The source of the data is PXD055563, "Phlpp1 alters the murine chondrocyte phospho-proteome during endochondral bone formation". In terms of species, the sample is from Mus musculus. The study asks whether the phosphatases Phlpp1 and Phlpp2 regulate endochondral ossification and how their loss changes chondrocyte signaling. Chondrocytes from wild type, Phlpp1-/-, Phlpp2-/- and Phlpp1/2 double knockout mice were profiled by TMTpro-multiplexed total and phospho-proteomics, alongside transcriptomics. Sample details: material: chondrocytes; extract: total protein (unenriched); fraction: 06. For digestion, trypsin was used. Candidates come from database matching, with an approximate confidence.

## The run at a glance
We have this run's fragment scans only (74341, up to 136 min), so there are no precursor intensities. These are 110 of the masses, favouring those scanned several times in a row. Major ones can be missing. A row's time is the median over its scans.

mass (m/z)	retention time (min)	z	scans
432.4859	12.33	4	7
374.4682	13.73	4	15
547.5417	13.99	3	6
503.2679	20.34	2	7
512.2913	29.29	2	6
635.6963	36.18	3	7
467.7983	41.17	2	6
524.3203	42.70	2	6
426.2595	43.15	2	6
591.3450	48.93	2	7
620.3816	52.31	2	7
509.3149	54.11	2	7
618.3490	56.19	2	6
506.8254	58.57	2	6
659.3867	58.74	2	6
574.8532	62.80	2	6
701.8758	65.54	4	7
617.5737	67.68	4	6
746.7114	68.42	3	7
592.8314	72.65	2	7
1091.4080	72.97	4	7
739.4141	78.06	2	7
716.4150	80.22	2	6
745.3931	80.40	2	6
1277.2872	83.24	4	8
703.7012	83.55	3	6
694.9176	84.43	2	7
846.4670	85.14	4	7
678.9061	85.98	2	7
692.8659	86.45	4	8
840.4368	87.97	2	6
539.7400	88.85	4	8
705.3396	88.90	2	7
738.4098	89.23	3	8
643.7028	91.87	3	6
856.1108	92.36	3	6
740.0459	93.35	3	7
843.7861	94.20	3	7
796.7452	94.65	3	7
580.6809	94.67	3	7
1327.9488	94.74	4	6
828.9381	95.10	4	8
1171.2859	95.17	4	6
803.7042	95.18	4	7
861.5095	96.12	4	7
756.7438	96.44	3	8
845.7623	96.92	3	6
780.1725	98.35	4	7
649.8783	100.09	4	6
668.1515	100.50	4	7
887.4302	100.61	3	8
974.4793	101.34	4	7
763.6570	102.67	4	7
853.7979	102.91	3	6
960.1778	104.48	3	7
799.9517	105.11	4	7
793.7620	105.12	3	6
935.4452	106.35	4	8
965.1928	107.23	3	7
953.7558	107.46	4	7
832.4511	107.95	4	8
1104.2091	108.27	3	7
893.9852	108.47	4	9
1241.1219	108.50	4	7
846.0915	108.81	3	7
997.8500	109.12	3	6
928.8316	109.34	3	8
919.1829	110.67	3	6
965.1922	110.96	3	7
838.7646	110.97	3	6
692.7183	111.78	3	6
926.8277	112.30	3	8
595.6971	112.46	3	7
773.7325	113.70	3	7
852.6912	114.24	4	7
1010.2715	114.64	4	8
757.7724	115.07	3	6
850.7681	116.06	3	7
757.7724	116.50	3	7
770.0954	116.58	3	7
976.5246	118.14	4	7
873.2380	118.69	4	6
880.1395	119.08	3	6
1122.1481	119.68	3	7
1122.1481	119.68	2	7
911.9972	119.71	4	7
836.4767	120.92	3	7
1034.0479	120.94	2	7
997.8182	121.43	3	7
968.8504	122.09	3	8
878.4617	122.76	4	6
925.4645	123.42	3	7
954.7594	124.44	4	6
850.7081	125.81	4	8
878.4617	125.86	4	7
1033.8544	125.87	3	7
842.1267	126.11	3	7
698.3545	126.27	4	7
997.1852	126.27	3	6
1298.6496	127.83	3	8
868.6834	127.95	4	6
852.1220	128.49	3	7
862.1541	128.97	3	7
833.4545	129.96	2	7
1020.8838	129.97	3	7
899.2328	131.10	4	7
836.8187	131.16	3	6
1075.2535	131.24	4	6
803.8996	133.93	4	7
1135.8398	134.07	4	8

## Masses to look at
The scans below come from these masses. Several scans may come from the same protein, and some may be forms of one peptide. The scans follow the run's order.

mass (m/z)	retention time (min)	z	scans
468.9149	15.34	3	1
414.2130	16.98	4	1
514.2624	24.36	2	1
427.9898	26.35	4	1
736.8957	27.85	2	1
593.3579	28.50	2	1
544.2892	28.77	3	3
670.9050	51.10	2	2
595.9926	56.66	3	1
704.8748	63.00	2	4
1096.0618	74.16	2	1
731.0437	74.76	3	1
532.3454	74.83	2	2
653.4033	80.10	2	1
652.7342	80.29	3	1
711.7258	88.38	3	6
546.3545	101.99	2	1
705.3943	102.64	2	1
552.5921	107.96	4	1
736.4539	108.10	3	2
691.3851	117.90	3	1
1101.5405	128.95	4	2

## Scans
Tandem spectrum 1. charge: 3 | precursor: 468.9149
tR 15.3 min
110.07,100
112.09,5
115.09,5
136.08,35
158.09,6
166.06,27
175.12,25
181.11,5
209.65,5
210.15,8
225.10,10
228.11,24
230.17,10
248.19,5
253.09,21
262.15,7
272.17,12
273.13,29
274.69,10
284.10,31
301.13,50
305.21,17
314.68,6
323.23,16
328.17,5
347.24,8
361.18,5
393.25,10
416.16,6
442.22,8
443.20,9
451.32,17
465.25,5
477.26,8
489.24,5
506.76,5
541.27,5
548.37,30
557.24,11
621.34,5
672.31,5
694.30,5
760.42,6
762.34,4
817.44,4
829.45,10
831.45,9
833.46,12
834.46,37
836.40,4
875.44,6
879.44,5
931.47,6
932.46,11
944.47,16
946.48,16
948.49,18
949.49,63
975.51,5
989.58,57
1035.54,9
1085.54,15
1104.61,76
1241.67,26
Best hit: YHDGNRNPK[TMTpro]
How sure: 0.95
Source protein: Prolyl 4-hydroxylase subunit alpha-1 (P4ha1, Q60715)
Ions assigned: y1 451.32, y2 548.37, y2++ 274.69, y6 989.58, y7 1104.61, y8 1241.67, y8++ 621.34, b2 301.13, b3 416.16, a2 273.13, internal HD-CO 225.10, internal HD 253.09, internal GNR 328.17, internal GNRN 442.22, internal DGNR 443.20, imm H 110.07, imm R-NH3 112.09, imm Y 136.08, cleaved tag 305.21

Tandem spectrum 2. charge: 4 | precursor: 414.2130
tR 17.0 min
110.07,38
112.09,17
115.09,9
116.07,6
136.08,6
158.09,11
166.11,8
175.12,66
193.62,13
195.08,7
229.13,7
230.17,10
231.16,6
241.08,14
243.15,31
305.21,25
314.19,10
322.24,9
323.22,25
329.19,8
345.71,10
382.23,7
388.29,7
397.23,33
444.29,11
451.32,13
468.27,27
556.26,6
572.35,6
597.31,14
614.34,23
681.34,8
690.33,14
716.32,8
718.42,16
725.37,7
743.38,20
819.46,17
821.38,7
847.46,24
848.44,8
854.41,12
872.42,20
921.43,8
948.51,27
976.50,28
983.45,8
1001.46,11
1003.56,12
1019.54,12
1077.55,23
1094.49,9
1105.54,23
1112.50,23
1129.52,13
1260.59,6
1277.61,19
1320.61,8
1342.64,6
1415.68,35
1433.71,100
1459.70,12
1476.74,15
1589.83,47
Best hit: [TMTpro]-RQEEEEAM[Oxidation]RR
How sure: 0.99
Source protein: YTH domain-containing family protein 3 (Ythdf3, Q8BYK6)
Ions assigned: y1 175.12, y2++ 166.11, b1++ 231.16, b3 718.42, b4 847.46, b5 976.50, b6 1105.54, y1-NH3 158.09, y2-NH3 314.19, y5-CH4SO 614.34, y6-CH4SO 743.38, y7-CH4SO 872.42, y8-CH4SO 1001.46, y9-CH4SO 1129.52, b2-NH3 572.35, a4 819.46, a5 948.51, a6 1077.55, imm R-NH3 112.09, cleaved tag 305.21

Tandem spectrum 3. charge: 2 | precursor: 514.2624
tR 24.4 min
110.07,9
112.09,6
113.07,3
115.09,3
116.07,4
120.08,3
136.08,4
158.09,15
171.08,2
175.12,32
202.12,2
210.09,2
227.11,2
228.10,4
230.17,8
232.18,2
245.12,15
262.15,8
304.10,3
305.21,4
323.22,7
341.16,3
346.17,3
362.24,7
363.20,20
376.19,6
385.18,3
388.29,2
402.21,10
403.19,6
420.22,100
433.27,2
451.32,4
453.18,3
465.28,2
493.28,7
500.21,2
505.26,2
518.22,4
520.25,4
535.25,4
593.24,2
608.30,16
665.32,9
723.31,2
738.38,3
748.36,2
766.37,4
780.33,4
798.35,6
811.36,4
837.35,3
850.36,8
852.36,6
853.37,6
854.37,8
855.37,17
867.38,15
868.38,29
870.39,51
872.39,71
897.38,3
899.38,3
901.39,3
Best hit: [TMTpro]-GMDGTSR
How sure: 0.99
Source protein: RRP15-like protein (Rrp15, Q9CYX7)
Ions assigned: y1 175.12, y2 262.15, y3 363.20, y4 420.22, y5 535.25, b1 362.24, b2 493.28, b3 608.30, b4 665.32, b5 766.37, y1-NH3 158.09, y2-NH3 245.12, y3-NH3 346.17, y4-H2O 402.21, y4-NH3 403.19, y5-NH3 518.22, b5-H2O 748.36, a2 465.28, a5 738.38, prec-H2O++ 505.26, internal MDG 304.10, imm R-NH3 112.09, cleaved tag 305.21

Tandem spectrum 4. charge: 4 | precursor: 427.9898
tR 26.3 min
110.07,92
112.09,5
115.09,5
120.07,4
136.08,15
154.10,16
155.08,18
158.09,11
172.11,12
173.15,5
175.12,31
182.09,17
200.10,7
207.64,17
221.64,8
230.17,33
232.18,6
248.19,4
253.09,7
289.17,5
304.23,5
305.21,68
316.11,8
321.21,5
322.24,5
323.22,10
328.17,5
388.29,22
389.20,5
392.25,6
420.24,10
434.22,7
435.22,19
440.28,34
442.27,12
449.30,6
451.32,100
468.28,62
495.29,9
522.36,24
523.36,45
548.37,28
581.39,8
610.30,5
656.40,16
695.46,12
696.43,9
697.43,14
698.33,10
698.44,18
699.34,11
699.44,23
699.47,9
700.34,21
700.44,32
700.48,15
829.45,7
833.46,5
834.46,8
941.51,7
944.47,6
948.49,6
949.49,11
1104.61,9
Compared with scan 1, this peptide measures about 304.21 Da heavier. Recurring here: scan 1's y1, y2 and y7.
Best hit: [TMTpro]-YHDGNRNPK[TMTpro]
How sure: 0.99
Source protein: Prolyl 4-hydroxylase subunit alpha-1 (P4ha1, Q60715)
Ions assigned: y1 451.32, y2 548.37, y6++ 495.29, y7 1104.61, b1 468.28, b4++ 389.20, a1 440.28, internal GNR 328.17, imm H 110.07, imm R-NH3 112.09, imm Y 136.08, cleaved tag 305.21

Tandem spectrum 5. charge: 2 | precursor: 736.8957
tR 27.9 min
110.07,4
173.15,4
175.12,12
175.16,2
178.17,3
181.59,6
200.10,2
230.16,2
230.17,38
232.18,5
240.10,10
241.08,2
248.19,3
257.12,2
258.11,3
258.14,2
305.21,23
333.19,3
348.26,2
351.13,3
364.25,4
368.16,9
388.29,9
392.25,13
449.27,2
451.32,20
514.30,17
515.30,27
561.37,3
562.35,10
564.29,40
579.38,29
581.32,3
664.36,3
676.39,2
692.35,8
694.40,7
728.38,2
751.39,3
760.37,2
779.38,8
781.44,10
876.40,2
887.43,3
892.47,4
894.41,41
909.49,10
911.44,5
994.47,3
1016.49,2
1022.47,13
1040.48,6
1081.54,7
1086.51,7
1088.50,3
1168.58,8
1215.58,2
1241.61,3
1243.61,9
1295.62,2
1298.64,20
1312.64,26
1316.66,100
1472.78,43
Best hit: [TMTpro]-SGDQSDQK[TMTpro]
How sure: 0.99
Source protein: Prolyl 4-hydroxylase subunit alpha-1 (P4ha1, Q60715)
Ions assigned: y1 451.32, y2 579.38, y3 694.40, y4 781.44, y5 909.49, y7 1081.54, b1 392.25, b2 449.27, b3 564.29, b4 692.35, b5 779.38, b6 894.41, b7 1022.47, y2-H2O 561.37, y2-NH3 562.35, y3-H2O 676.39, y5-NH3 892.47, b6-H2O 876.40, a1 364.25, a4 664.36, a5 751.39, a7 994.47, prec-NH3++ 728.38, prec 1472.78, cleaved tag 305.21

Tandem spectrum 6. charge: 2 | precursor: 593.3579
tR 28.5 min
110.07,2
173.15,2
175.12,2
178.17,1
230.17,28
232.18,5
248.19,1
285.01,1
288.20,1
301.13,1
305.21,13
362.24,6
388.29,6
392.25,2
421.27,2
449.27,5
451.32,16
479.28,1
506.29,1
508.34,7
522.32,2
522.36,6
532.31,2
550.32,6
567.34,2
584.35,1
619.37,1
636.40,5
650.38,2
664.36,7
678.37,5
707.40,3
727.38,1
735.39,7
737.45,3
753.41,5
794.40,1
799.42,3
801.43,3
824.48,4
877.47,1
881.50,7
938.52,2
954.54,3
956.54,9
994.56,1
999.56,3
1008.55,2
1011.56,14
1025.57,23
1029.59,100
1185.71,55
Best hit: [TMTpro]-TGSGGAK[TMTpro]
How sure: 0.70
Ions assigned: y1 451.32, y2 522.36, y4 636.40, b3 550.32, b5 664.36, b6 735.39, y4-NH3 619.37, b3-H2O 532.31, a3 522.32, a6 707.40, prec-H2O++ 584.35, prec 1185.71, cleaved tag 305.21

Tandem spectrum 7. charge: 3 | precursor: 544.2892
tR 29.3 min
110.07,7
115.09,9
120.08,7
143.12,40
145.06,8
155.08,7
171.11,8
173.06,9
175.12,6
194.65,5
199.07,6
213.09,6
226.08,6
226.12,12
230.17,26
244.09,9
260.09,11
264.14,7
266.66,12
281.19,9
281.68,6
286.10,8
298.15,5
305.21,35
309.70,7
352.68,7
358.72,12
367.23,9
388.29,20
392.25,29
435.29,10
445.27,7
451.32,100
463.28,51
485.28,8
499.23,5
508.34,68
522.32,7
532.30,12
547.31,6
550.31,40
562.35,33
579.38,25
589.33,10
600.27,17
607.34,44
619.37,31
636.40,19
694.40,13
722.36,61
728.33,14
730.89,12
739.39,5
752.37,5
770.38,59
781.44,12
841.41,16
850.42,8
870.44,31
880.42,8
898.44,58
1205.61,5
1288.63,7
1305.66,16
Relative to scan 5, this peptide measures about 158.07 Da heavier. Recurring here: scan 5's b1, y1, y2, y3 and y4. Moved by the same mass: that scan's b2 to 607.34 (b4 here), b3 to 722.36 (b5 here), b4 to 850.42 (b6 here).
Best hit: [TMTpro]-SASGDQSDQK[TMTpro]
How sure: 0.99
Source protein: Prolyl 4-hydroxylase subunit alpha-1 (P4ha1, Q60715)
Ions assigned: y1 451.32, y2 579.38, y3 694.40, y4 781.44, b1 392.25, b2 463.28, b3 550.31, b4 607.34, b5 722.36, b6 850.42, y2-NH3 562.35, y2-NH3++ 281.68, b2-H2O 445.27, b3-H2O 532.30, b4-H2O 589.33, a2 435.29, a3 522.32, internal SGD 260.09, cleaved tag 305.21

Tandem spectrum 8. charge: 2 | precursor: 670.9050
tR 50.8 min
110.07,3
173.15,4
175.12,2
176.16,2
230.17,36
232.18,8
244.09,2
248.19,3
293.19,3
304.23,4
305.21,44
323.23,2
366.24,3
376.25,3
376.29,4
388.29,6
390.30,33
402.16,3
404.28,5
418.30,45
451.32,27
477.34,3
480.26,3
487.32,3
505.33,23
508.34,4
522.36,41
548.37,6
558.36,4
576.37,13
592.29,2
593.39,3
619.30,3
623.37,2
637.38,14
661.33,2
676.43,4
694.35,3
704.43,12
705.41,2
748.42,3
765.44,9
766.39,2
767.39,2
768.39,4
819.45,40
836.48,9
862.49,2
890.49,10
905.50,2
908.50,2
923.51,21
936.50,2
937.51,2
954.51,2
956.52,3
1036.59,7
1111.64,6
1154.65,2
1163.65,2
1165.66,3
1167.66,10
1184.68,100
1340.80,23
Best hit: [TMTpro]-ISAQDAK[TMTpro]
How sure: 0.99
Source protein: Enoyl-CoA hydratase, mitochondrial (Echs1, Q8BH95)
Ions assigned: y1 451.32, y2 522.36, y3 637.38, y4 765.44, y5 836.48, y6 923.51, b1 418.30, b2 505.33, b3 576.37, b4 704.43, b5 819.45, b6 890.49, y4-NH3 748.42, y6-H2O 905.50, b2-H2O 487.32, b3-H2O 558.36, a1 390.30, a2 477.34, a3 548.37, a4 676.43, a6 862.49, prec 1340.80, internal QD 244.09, internal SAQD 402.16, cleaved tag 305.21

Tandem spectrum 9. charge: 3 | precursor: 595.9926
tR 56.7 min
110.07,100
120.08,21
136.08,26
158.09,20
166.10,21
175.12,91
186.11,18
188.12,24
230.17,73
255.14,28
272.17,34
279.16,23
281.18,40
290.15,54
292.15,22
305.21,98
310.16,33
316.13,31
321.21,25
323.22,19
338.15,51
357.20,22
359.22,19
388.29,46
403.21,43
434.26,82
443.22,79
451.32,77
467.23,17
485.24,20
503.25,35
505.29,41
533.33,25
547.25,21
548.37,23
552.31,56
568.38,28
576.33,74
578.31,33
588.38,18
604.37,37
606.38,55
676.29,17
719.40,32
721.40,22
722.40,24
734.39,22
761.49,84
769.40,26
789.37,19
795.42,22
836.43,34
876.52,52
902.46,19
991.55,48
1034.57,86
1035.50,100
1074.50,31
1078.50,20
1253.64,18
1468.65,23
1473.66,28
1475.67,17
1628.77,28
Best hit: [TMTpro]-EVFDN[Deamidated]DGK[TMTpro]PR
How sure: 0.99
Source protein: Protein phosphatase 3 catalytic subunit alpha (Ppp3ca, P63328)
Ions assigned: y1 175.12, y2 272.17, y4 761.49, y5 876.52, y6 991.55, y8 1253.64, b1 434.26, b2 533.33, b4 795.42, y1-NH3 158.09, y2-NH3 255.14, imm F 120.08, cleaved tag 305.21

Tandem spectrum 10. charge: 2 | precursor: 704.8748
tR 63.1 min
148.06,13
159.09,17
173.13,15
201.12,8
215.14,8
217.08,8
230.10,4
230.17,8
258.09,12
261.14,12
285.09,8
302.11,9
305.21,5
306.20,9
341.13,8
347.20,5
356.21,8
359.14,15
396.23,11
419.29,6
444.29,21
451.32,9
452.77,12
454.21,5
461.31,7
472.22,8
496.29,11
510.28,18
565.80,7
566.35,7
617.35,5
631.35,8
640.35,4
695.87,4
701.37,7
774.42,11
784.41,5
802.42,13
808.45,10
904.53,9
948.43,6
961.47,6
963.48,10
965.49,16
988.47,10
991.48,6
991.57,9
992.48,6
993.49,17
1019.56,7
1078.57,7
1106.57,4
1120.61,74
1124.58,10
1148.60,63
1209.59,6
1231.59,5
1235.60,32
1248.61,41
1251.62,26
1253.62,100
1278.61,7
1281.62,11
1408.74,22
Best hit: [TMTpro]-RPC[Carbamidomethyl]TLSELE
How sure: 0.98
Source protein: Prolyl 4-hydroxylase subunit alpha-1 (P4ha1, Q60715)
Ions assigned: y1 148.06, y2 261.14, y8 948.43, b1 461.31, b6 1019.56, b6++ 510.28, b7 1148.60, b8++ 631.35, b3-NH3 701.37, b4-NH3 802.42, b7-H2O++ 565.80, a6 991.57, a7 1120.61, prec-H2O++ 695.87, prec 1408.74, cleaved tag 305.21

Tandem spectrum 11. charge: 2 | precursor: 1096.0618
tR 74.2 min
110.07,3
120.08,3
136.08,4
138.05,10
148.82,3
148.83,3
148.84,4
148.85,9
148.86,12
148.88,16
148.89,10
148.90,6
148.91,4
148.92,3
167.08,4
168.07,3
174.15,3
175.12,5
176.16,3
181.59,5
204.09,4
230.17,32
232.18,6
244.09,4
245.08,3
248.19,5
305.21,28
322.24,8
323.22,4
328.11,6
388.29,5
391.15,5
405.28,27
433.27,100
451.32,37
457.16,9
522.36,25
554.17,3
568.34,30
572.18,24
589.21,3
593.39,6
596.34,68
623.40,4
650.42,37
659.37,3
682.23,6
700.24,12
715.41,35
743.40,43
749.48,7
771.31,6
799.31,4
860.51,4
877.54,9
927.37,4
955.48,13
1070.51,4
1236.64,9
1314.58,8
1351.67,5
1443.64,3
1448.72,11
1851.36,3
Best hit: [TMTpro]-QYFPN[Deamidated]DEDQVGAAK[TMTpro]
How sure: 0.99
Source protein: Prolyl 4-hydroxylase subunit alpha-1 (P4ha1, Q60715)
Ions assigned: y1 451.32, y2 522.36, y3 593.39, y4 650.42, y5 749.48, y6 877.54, y9 1236.64, y10 1351.67, y11 1448.72, b1 433.27, b2 596.34, b3 743.40, b5 955.48, b6 1070.51, b8 1314.58, y6-NH3 860.51, a1 405.28, a2 568.34, a3 715.41, internal DQ 244.09, internal DE 245.08, internal PN[Deamidated]D 328.11, internal PN[Deamidated]DE 457.16, internal PN[Deamidated]DED 572.18, internal PN[Deamidated]DEDQ 700.24, imm F 120.08, imm Y 136.08, cleaved tag 305.21

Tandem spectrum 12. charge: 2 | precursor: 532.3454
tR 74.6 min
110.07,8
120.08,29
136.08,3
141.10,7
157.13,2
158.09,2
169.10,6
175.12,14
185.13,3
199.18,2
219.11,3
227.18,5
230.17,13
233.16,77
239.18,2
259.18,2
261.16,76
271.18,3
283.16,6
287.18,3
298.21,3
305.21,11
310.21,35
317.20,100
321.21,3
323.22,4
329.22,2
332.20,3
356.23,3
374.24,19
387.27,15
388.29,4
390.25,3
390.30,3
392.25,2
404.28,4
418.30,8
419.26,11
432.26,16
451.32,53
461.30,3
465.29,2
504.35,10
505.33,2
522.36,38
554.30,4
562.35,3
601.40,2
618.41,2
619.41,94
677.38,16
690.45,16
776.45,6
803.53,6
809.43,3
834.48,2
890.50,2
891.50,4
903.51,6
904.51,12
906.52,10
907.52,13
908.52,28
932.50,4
Best hit: FILAPAK[TMTpro]
How sure: 0.98
Source protein: Prolyl 4-hydroxylase subunit alpha-1 (P4ha1, Q60715)
Ions assigned: y1 451.32, y2 522.36, y3 619.41, y4 690.45, y5 803.53, b2 261.16, b3 374.24, y2-H2O 504.35, y2-NH3 505.33, y3-H2O 601.40, b3-H2O 356.23, a2 233.16, internal AP-CO 141.10, internal LA-CO 157.13, internal AP 169.10, internal LA 185.13, internal IL-CO 199.18, internal IL 227.18, internal ILA 298.21, imm F 120.08, cleaved tag 305.21

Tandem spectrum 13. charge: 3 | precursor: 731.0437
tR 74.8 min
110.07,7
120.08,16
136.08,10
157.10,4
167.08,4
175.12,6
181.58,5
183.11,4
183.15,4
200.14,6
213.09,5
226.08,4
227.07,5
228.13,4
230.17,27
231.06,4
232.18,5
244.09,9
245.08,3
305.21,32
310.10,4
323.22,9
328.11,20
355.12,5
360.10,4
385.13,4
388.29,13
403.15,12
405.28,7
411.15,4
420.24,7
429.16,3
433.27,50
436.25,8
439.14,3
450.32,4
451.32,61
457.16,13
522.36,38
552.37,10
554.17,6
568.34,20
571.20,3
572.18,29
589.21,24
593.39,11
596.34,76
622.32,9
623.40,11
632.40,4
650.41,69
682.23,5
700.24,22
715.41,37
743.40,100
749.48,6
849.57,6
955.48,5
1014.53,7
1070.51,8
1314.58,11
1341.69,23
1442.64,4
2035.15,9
The same neutral mass as scan 11, at another charge. The peaks in common include that scan's b5, b6, b8, y1, y2, y3, y4 and y5.
Best hit: [TMTpro]-QYFPN[Deamidated]DEDQVGAAK[TMTpro]
How sure: 0.98
Source protein: Prolyl 4-hydroxylase subunit alpha-1 (P4ha1, Q60715)
Ions assigned: y1 451.32, y2 522.36, y3 593.39, y4 650.41, y5 749.48, b1 433.27, b2 596.34, b3 743.40, b5 955.48, b6 1070.51, b8 1314.58, b9 1442.64, a1 405.28, a2 568.34, a3 715.41, internal VG 157.10, internal QV-CO 200.14, internal PN[Deamidated] 213.09, internal DE-H2O 227.07, internal QV 228.13, internal N[Deamidated]D 231.06, internal DQ 244.09, internal DE 245.08, internal PN[Deamidated]D 328.11, internal N[Deamidated]DE 360.10, internal PN[Deamidated]DE 457.16, internal PN[Deamidated]DED 572.18, internal PN[Deamidated]DEDQ 700.24, imm F 120.08, imm Y 136.08, cleaved tag 305.21

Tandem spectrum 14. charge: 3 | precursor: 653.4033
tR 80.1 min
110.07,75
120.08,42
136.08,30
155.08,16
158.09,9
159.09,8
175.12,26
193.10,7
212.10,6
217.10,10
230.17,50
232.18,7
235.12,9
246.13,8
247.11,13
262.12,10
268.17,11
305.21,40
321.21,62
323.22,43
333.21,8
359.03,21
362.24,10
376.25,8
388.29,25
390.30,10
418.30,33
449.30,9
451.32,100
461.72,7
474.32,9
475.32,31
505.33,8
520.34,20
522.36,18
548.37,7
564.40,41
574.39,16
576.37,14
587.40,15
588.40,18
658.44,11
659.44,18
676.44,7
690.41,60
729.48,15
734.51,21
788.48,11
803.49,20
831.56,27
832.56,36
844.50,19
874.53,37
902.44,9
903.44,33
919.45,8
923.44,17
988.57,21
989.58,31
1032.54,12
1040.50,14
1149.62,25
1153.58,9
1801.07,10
Best hit: [TMTpro]-LSANLANHPGILK[TMTpro] at M+2
How sure: 0.99
Source protein: Protein FAM180A (Fam180a, Q8BR21)
Ions assigned: y1 451.32, y2 564.40, y4 734.51, y5 831.56, b1 418.30, b2 505.33, b3 576.37, b4 690.41, b5 803.49, b6 874.53, b7 988.57, a1 390.30, a3 548.37, internal PGI 268.17, imm H 110.07, cleaved tag 305.21, y5 M+1 832.56, b7 M+1 989.58

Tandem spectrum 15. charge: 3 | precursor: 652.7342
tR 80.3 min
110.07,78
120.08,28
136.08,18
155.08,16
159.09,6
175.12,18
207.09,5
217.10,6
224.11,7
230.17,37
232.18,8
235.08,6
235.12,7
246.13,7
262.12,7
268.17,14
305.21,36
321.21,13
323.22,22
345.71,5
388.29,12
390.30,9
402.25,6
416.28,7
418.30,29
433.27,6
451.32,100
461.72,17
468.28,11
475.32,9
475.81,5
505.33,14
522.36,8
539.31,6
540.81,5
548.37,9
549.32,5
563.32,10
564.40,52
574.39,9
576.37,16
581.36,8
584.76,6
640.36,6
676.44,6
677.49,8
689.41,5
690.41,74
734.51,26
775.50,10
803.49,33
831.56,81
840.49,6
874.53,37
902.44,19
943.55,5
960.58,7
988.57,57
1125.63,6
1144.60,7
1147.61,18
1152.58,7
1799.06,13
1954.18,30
Best hit: [TMTpro]-LSANLANHPGILK[TMTpro]
How sure: 0.99
Source protein: Protein FAM180A (Fam180a, Q8BR21)
Ions assigned: y1 451.32, y2 564.40, y3 677.49, y4 734.51, y5 831.56, y5++ 416.28, b1 418.30, b2 505.33, b3 576.37, b4 690.41, b5 803.49, b6 874.53, b7 988.57, b8 1125.63, b8++ 563.32, b10++ 640.36, a1 390.30, a3 548.37, a5 775.50, a7 960.58, internal PG 155.08, internal HP 235.12, internal PGI 268.17, imm H 110.07, cleaved tag 305.21

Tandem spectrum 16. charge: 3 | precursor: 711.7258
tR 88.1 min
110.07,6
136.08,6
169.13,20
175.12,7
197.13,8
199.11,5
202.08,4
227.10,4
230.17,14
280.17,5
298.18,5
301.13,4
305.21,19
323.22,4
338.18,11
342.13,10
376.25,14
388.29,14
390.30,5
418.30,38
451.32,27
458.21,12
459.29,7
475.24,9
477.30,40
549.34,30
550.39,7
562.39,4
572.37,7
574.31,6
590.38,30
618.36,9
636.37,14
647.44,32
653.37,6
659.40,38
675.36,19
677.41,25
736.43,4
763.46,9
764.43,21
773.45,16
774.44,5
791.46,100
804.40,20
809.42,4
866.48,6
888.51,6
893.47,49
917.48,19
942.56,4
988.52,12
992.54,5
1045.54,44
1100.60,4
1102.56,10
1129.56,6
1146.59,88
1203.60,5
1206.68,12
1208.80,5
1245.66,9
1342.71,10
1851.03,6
Best hit: [TMTpro]-ATISNPVTGALETVHYR
How sure: 0.99
Source protein: Prolyl 4-hydroxylase subunit alpha-1 (P4ha1, Q60715)
Ions assigned: y1 175.12, y2 338.18, y3 475.24, y4 574.31, y5 675.36, y6 804.40, y7 917.48, y8 988.52, y9 1045.54, y10 1146.59, y11 1245.66, y12 1342.71, b1 376.25, b2 477.30, b3 590.38, b4 677.41, b5 791.46, b6 888.51, y3-NH3 458.21, y10-NH3 1129.56, b2-H2O 459.29, b3-H2O 572.37, b4-H2O 659.40, b5-H2O 773.45, b5-NH3 774.44, a3 562.39, a5 763.46, internal PV-CO 169.13, internal PV 197.13, internal SN 202.08, internal PVT-H2O 280.17, internal PVT 298.18, internal HY 301.13, imm H 110.07, imm Y 136.08, cleaved tag 305.21

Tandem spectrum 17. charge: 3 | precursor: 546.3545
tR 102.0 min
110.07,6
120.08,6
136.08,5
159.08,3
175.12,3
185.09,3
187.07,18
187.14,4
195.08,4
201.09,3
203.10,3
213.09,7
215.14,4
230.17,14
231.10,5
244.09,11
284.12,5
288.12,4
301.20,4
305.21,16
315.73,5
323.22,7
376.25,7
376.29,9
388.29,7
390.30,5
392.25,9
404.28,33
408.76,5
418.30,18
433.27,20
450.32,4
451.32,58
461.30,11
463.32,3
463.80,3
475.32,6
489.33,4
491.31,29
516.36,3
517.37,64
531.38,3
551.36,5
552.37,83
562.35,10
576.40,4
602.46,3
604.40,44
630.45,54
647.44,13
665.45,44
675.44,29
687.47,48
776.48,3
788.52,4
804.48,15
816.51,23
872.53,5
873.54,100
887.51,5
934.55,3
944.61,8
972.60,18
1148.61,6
Best hit: [TMTpro]-VLIGEGVLTK[TMTpro]
How sure: 0.50
Also possible: [TMTpro]-VLLGEGVLTK[TMTpro] (0.50)
Source protein: Pleckstrin homology domain-containing family F member 2 (Plekhf2, Q91WB4) (or a close relative)
Ions assigned for the first candidate: y1 451.32, y2 552.37, y3 665.45, b1 404.28, b2 517.37, b3 630.45, b4 687.47, b5 816.51, b6 873.54, b7 972.60, y3-H2O 647.44, a1 376.29, a3 602.46, a5 788.52, a7 944.61, internal GE-CO 159.08, internal GE 187.07, internal LT-CO 187.14, internal LT 215.14, internal GEG 244.09, cleaved tag 305.21

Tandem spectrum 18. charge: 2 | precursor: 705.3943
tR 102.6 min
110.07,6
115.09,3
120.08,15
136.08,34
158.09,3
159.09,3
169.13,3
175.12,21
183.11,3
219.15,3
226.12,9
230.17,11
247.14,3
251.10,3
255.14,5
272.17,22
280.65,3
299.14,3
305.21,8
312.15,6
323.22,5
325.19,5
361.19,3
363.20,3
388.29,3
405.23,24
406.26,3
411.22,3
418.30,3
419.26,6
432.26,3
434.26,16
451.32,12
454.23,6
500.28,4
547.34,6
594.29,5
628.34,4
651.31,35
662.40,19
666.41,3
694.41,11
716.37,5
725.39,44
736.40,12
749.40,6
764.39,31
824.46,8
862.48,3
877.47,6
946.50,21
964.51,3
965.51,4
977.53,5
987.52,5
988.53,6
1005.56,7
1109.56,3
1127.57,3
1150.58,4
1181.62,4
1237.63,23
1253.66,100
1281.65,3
Best hit: [TMTpro]-ELFPVDVMR
How sure: 0.95
Source protein: Isobutyryl-CoA dehydrogenase, mitochondrial (Acad8, Q9D7B6)
Ions assigned: y1 175.12, y3 405.23, y6 716.37, b1 434.26, b2 547.34, b3 694.41, b6 1005.56, y1-NH3 158.09, a1 406.26, a3 666.41, imm F 120.08, cleaved tag 305.21

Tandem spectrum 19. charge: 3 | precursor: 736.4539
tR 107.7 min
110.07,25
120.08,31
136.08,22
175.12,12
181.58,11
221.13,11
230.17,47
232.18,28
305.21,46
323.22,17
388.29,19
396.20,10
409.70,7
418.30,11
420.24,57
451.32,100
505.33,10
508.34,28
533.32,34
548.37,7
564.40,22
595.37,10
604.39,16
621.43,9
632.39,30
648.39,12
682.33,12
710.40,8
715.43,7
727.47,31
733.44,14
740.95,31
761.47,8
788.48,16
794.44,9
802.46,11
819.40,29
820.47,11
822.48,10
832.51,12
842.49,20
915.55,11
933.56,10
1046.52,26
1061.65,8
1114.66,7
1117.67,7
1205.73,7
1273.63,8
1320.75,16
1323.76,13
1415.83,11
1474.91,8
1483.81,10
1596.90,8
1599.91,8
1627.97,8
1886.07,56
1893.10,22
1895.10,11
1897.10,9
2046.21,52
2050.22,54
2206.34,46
Best hit: [TMTpro]-DLVTSLK[TMTpro]DYIK[TMTpro]
How sure: 0.99
Source protein: Prolyl 4-hydroxylase subunit alpha-1 (P4ha1, Q60715)
Ions assigned: y1 451.32, y2 564.40, y3 727.47, y4 842.49, y7 1474.91, y8++ 788.48, b1 420.24, b2 533.32, b3 632.39, b4 733.44, b5 820.47, b6 933.56, b8++ 740.95, b9++ 822.48, b4-H2O 715.43, b5-H2O 802.46, b6-H2O 915.55, a2 505.33, a3 604.39, imm Y 136.08, cleaved tag 305.21

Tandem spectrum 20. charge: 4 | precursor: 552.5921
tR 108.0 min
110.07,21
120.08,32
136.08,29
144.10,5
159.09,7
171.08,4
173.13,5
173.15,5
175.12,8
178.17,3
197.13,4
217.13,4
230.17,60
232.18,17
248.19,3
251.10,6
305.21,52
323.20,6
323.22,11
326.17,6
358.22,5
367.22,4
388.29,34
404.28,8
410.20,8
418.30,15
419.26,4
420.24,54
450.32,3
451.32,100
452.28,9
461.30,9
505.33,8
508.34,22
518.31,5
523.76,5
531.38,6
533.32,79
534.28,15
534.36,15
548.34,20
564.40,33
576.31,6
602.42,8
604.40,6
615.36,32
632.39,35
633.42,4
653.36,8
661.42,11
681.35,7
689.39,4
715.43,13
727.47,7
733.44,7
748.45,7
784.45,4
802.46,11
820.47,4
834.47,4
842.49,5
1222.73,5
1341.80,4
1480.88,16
Same neutral mass as scan 19, in a different charge state and at about the same time. Shared peaks include that scan's b2, b3, b4, b5, y1, y2, y3 and y4.
Best hit: [TMTpro]-DLVTSLK[TMTpro]DYIK[TMTpro]
How sure: 0.99
Source protein: Prolyl 4-hydroxylase subunit alpha-1 (P4ha1, Q60715)
Ions assigned: y1 451.32, y2 564.40, y3 727.47, y4 842.49, b1 420.24, b2 533.32, b3 632.39, b4 733.44, b5 820.47, b8 1480.88, b4-H2O 715.43, b5-H2O 802.46, a2 505.33, a3 604.40, prec-NH3++++ 548.34, internal SLK[TMTpro] 633.42, internal LK[TMTpro]D 661.42, internal SLK[TMTpro]D 748.45, imm Y 136.08, cleaved tag 305.21

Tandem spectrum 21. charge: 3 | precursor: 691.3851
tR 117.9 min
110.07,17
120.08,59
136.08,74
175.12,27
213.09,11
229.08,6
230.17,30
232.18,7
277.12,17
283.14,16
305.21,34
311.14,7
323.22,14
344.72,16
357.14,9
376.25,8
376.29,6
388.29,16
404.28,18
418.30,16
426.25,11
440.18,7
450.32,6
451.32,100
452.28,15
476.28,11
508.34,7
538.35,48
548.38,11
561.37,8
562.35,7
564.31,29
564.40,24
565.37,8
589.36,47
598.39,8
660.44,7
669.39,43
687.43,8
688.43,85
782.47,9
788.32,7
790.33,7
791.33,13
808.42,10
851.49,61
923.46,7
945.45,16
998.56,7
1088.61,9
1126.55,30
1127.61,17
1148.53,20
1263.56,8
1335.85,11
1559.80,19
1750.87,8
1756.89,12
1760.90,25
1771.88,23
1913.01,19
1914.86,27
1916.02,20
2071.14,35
Best hit: [TMTpro]-GNLVYFEYIMSK[TMTpro]
How sure: 0.99
Source protein: Prolyl 4-hydroxylase subunit alpha-1 (P4ha1, Q60715)
Ions assigned: y1 451.32, y2 538.35, y3 669.39, y4 782.47, b2 476.28, b3 589.36, b4 688.43, b5 851.49, b6 998.56, b7 1127.61, a3 561.37, a4 660.44, internal FE 277.12, internal YF-CO 283.14, internal YF 311.14, internal YFE 440.18, imm F 120.08, imm Y 136.08, cleaved tag 305.21

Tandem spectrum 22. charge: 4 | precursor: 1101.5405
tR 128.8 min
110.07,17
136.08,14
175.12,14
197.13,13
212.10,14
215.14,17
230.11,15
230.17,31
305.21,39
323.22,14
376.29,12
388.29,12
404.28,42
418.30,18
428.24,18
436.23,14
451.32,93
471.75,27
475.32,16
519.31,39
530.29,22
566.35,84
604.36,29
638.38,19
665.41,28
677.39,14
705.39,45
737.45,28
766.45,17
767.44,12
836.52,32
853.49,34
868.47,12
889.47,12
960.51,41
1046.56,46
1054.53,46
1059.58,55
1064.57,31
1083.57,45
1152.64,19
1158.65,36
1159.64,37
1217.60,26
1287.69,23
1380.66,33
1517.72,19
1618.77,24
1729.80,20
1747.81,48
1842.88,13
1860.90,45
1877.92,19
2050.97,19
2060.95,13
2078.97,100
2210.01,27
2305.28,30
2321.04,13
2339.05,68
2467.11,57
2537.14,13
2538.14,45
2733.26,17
Best hit: [TMTpro]-VAYTEADYYHTELW[Dioxidation]MEQALTQLEEGELSTVDK[TMTpro]
How sure: 0.85
Also possible: [TMTpro]-VAYTEADYYHTELWM[Dioxidation]EQALTQLEEGELSTVDK[TMTpro] (0.05)
Source protein: Prolyl 4-hydroxylase subunit alpha-1 (P4ha1, Q60715)
Ions assigned for the first candidate: y1 451.32, y2 566.35, y3 665.41, y5 853.49, y8 1152.64, b1 404.28, b2 475.32, b3 638.38, b5 868.47, b7 1054.53, b8 1217.60, b9 1380.66, b10 1517.72, b11 1618.77, b12 1747.81, b13 1860.90, b14 2078.97, b15 2210.01, b16 2339.05, b17 2467.11, b18 2538.14, y15-NH3++ 960.51, b12-H2O 1729.80, b13-H2O 1842.88, b14-H2O 2060.95, b16-H2O 2321.04, a1 376.29, a14 2050.97, internal LT-H2O 197.13, internal TQ-H2O 212.10, internal LT 215.14, internal TQ 230.11, imm H 110.07, imm Y 136.08, cleaved tag 305.21

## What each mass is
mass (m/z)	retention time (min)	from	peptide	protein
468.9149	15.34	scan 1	YHDGNRNPK[TMTpro]	P4ha1
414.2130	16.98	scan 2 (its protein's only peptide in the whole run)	[TMTpro]-RQEEEEAM[Oxidation]RR	Ythdf3 (rests on one peptide)
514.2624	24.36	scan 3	[TMTpro]-GMDGTSR	Rrp15
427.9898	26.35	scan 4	[TMTpro]-YHDGNRNPK[TMTpro]	P4ha1
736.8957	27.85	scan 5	[TMTpro]-SGDQSDQK[TMTpro]	P4ha1
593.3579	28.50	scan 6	[TMTpro]-TGSGGAK[TMTpro] (uncertain)	-
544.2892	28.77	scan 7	[TMTpro]-SASGDQSDQK[TMTpro]	P4ha1
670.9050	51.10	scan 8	[TMTpro]-ISAQDAK[TMTpro]	Echs1
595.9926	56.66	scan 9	[TMTpro]-EVFDN[Deamidated]DGK[TMTpro]PR	Ppp3ca
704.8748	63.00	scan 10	[TMTpro]-RPC[Carbamidomethyl]TLSELE	P4ha1
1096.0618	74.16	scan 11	[TMTpro]-QYFPN[Deamidated]DEDQVGAAK[TMTpro]	P4ha1
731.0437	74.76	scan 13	[TMTpro]-QYFPN[Deamidated]DEDQVGAAK[TMTpro]	P4ha1
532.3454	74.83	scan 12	FILAPAK[TMTpro]	P4ha1
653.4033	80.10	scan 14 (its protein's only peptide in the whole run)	[TMTpro]-LSANLANHPGILK[TMTpro] at M+2	Fam180a (rests on one peptide)
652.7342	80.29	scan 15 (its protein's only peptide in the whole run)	[TMTpro]-LSANLANHPGILK[TMTpro]	Fam180a (rests on one peptide)
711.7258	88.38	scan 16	[TMTpro]-ATISNPVTGALETVHYR	P4ha1
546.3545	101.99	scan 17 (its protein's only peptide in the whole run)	[TMTpro]-VLIGEGVLTK[TMTpro] (I or L uncertain)	Plekhf2 (or a close relative) (rests on one peptide)
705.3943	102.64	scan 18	[TMTpro]-ELFPVDVMR	Acad8
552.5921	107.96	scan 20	[TMTpro]-DLVTSLK[TMTpro]DYIK[TMTpro]	P4ha1
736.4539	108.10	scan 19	[TMTpro]-DLVTSLK[TMTpro]DYIK[TMTpro]	P4ha1
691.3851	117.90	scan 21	[TMTpro]-GNLVYFEYIMSK[TMTpro]	P4ha1
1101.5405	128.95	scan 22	[TMTpro]-VAYTEADYYHTELW[Dioxidation]MEQALTQLEEGELSTVDK[TMTpro] (site uncertain)	P4ha1

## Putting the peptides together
- Scans 1, 4, 5, 7, 10, 11, 12, 13, 16, 19, 20, 21 and 22: 10 peptides of Prolyl 4-hydroxylase subunit alpha-1 (P4ha1, Q60715). These scans cover residues 37-47, 119-132, 173-204, 243-254, 261-270, 312-327, 363-379 and 526-534 of its 534 residues.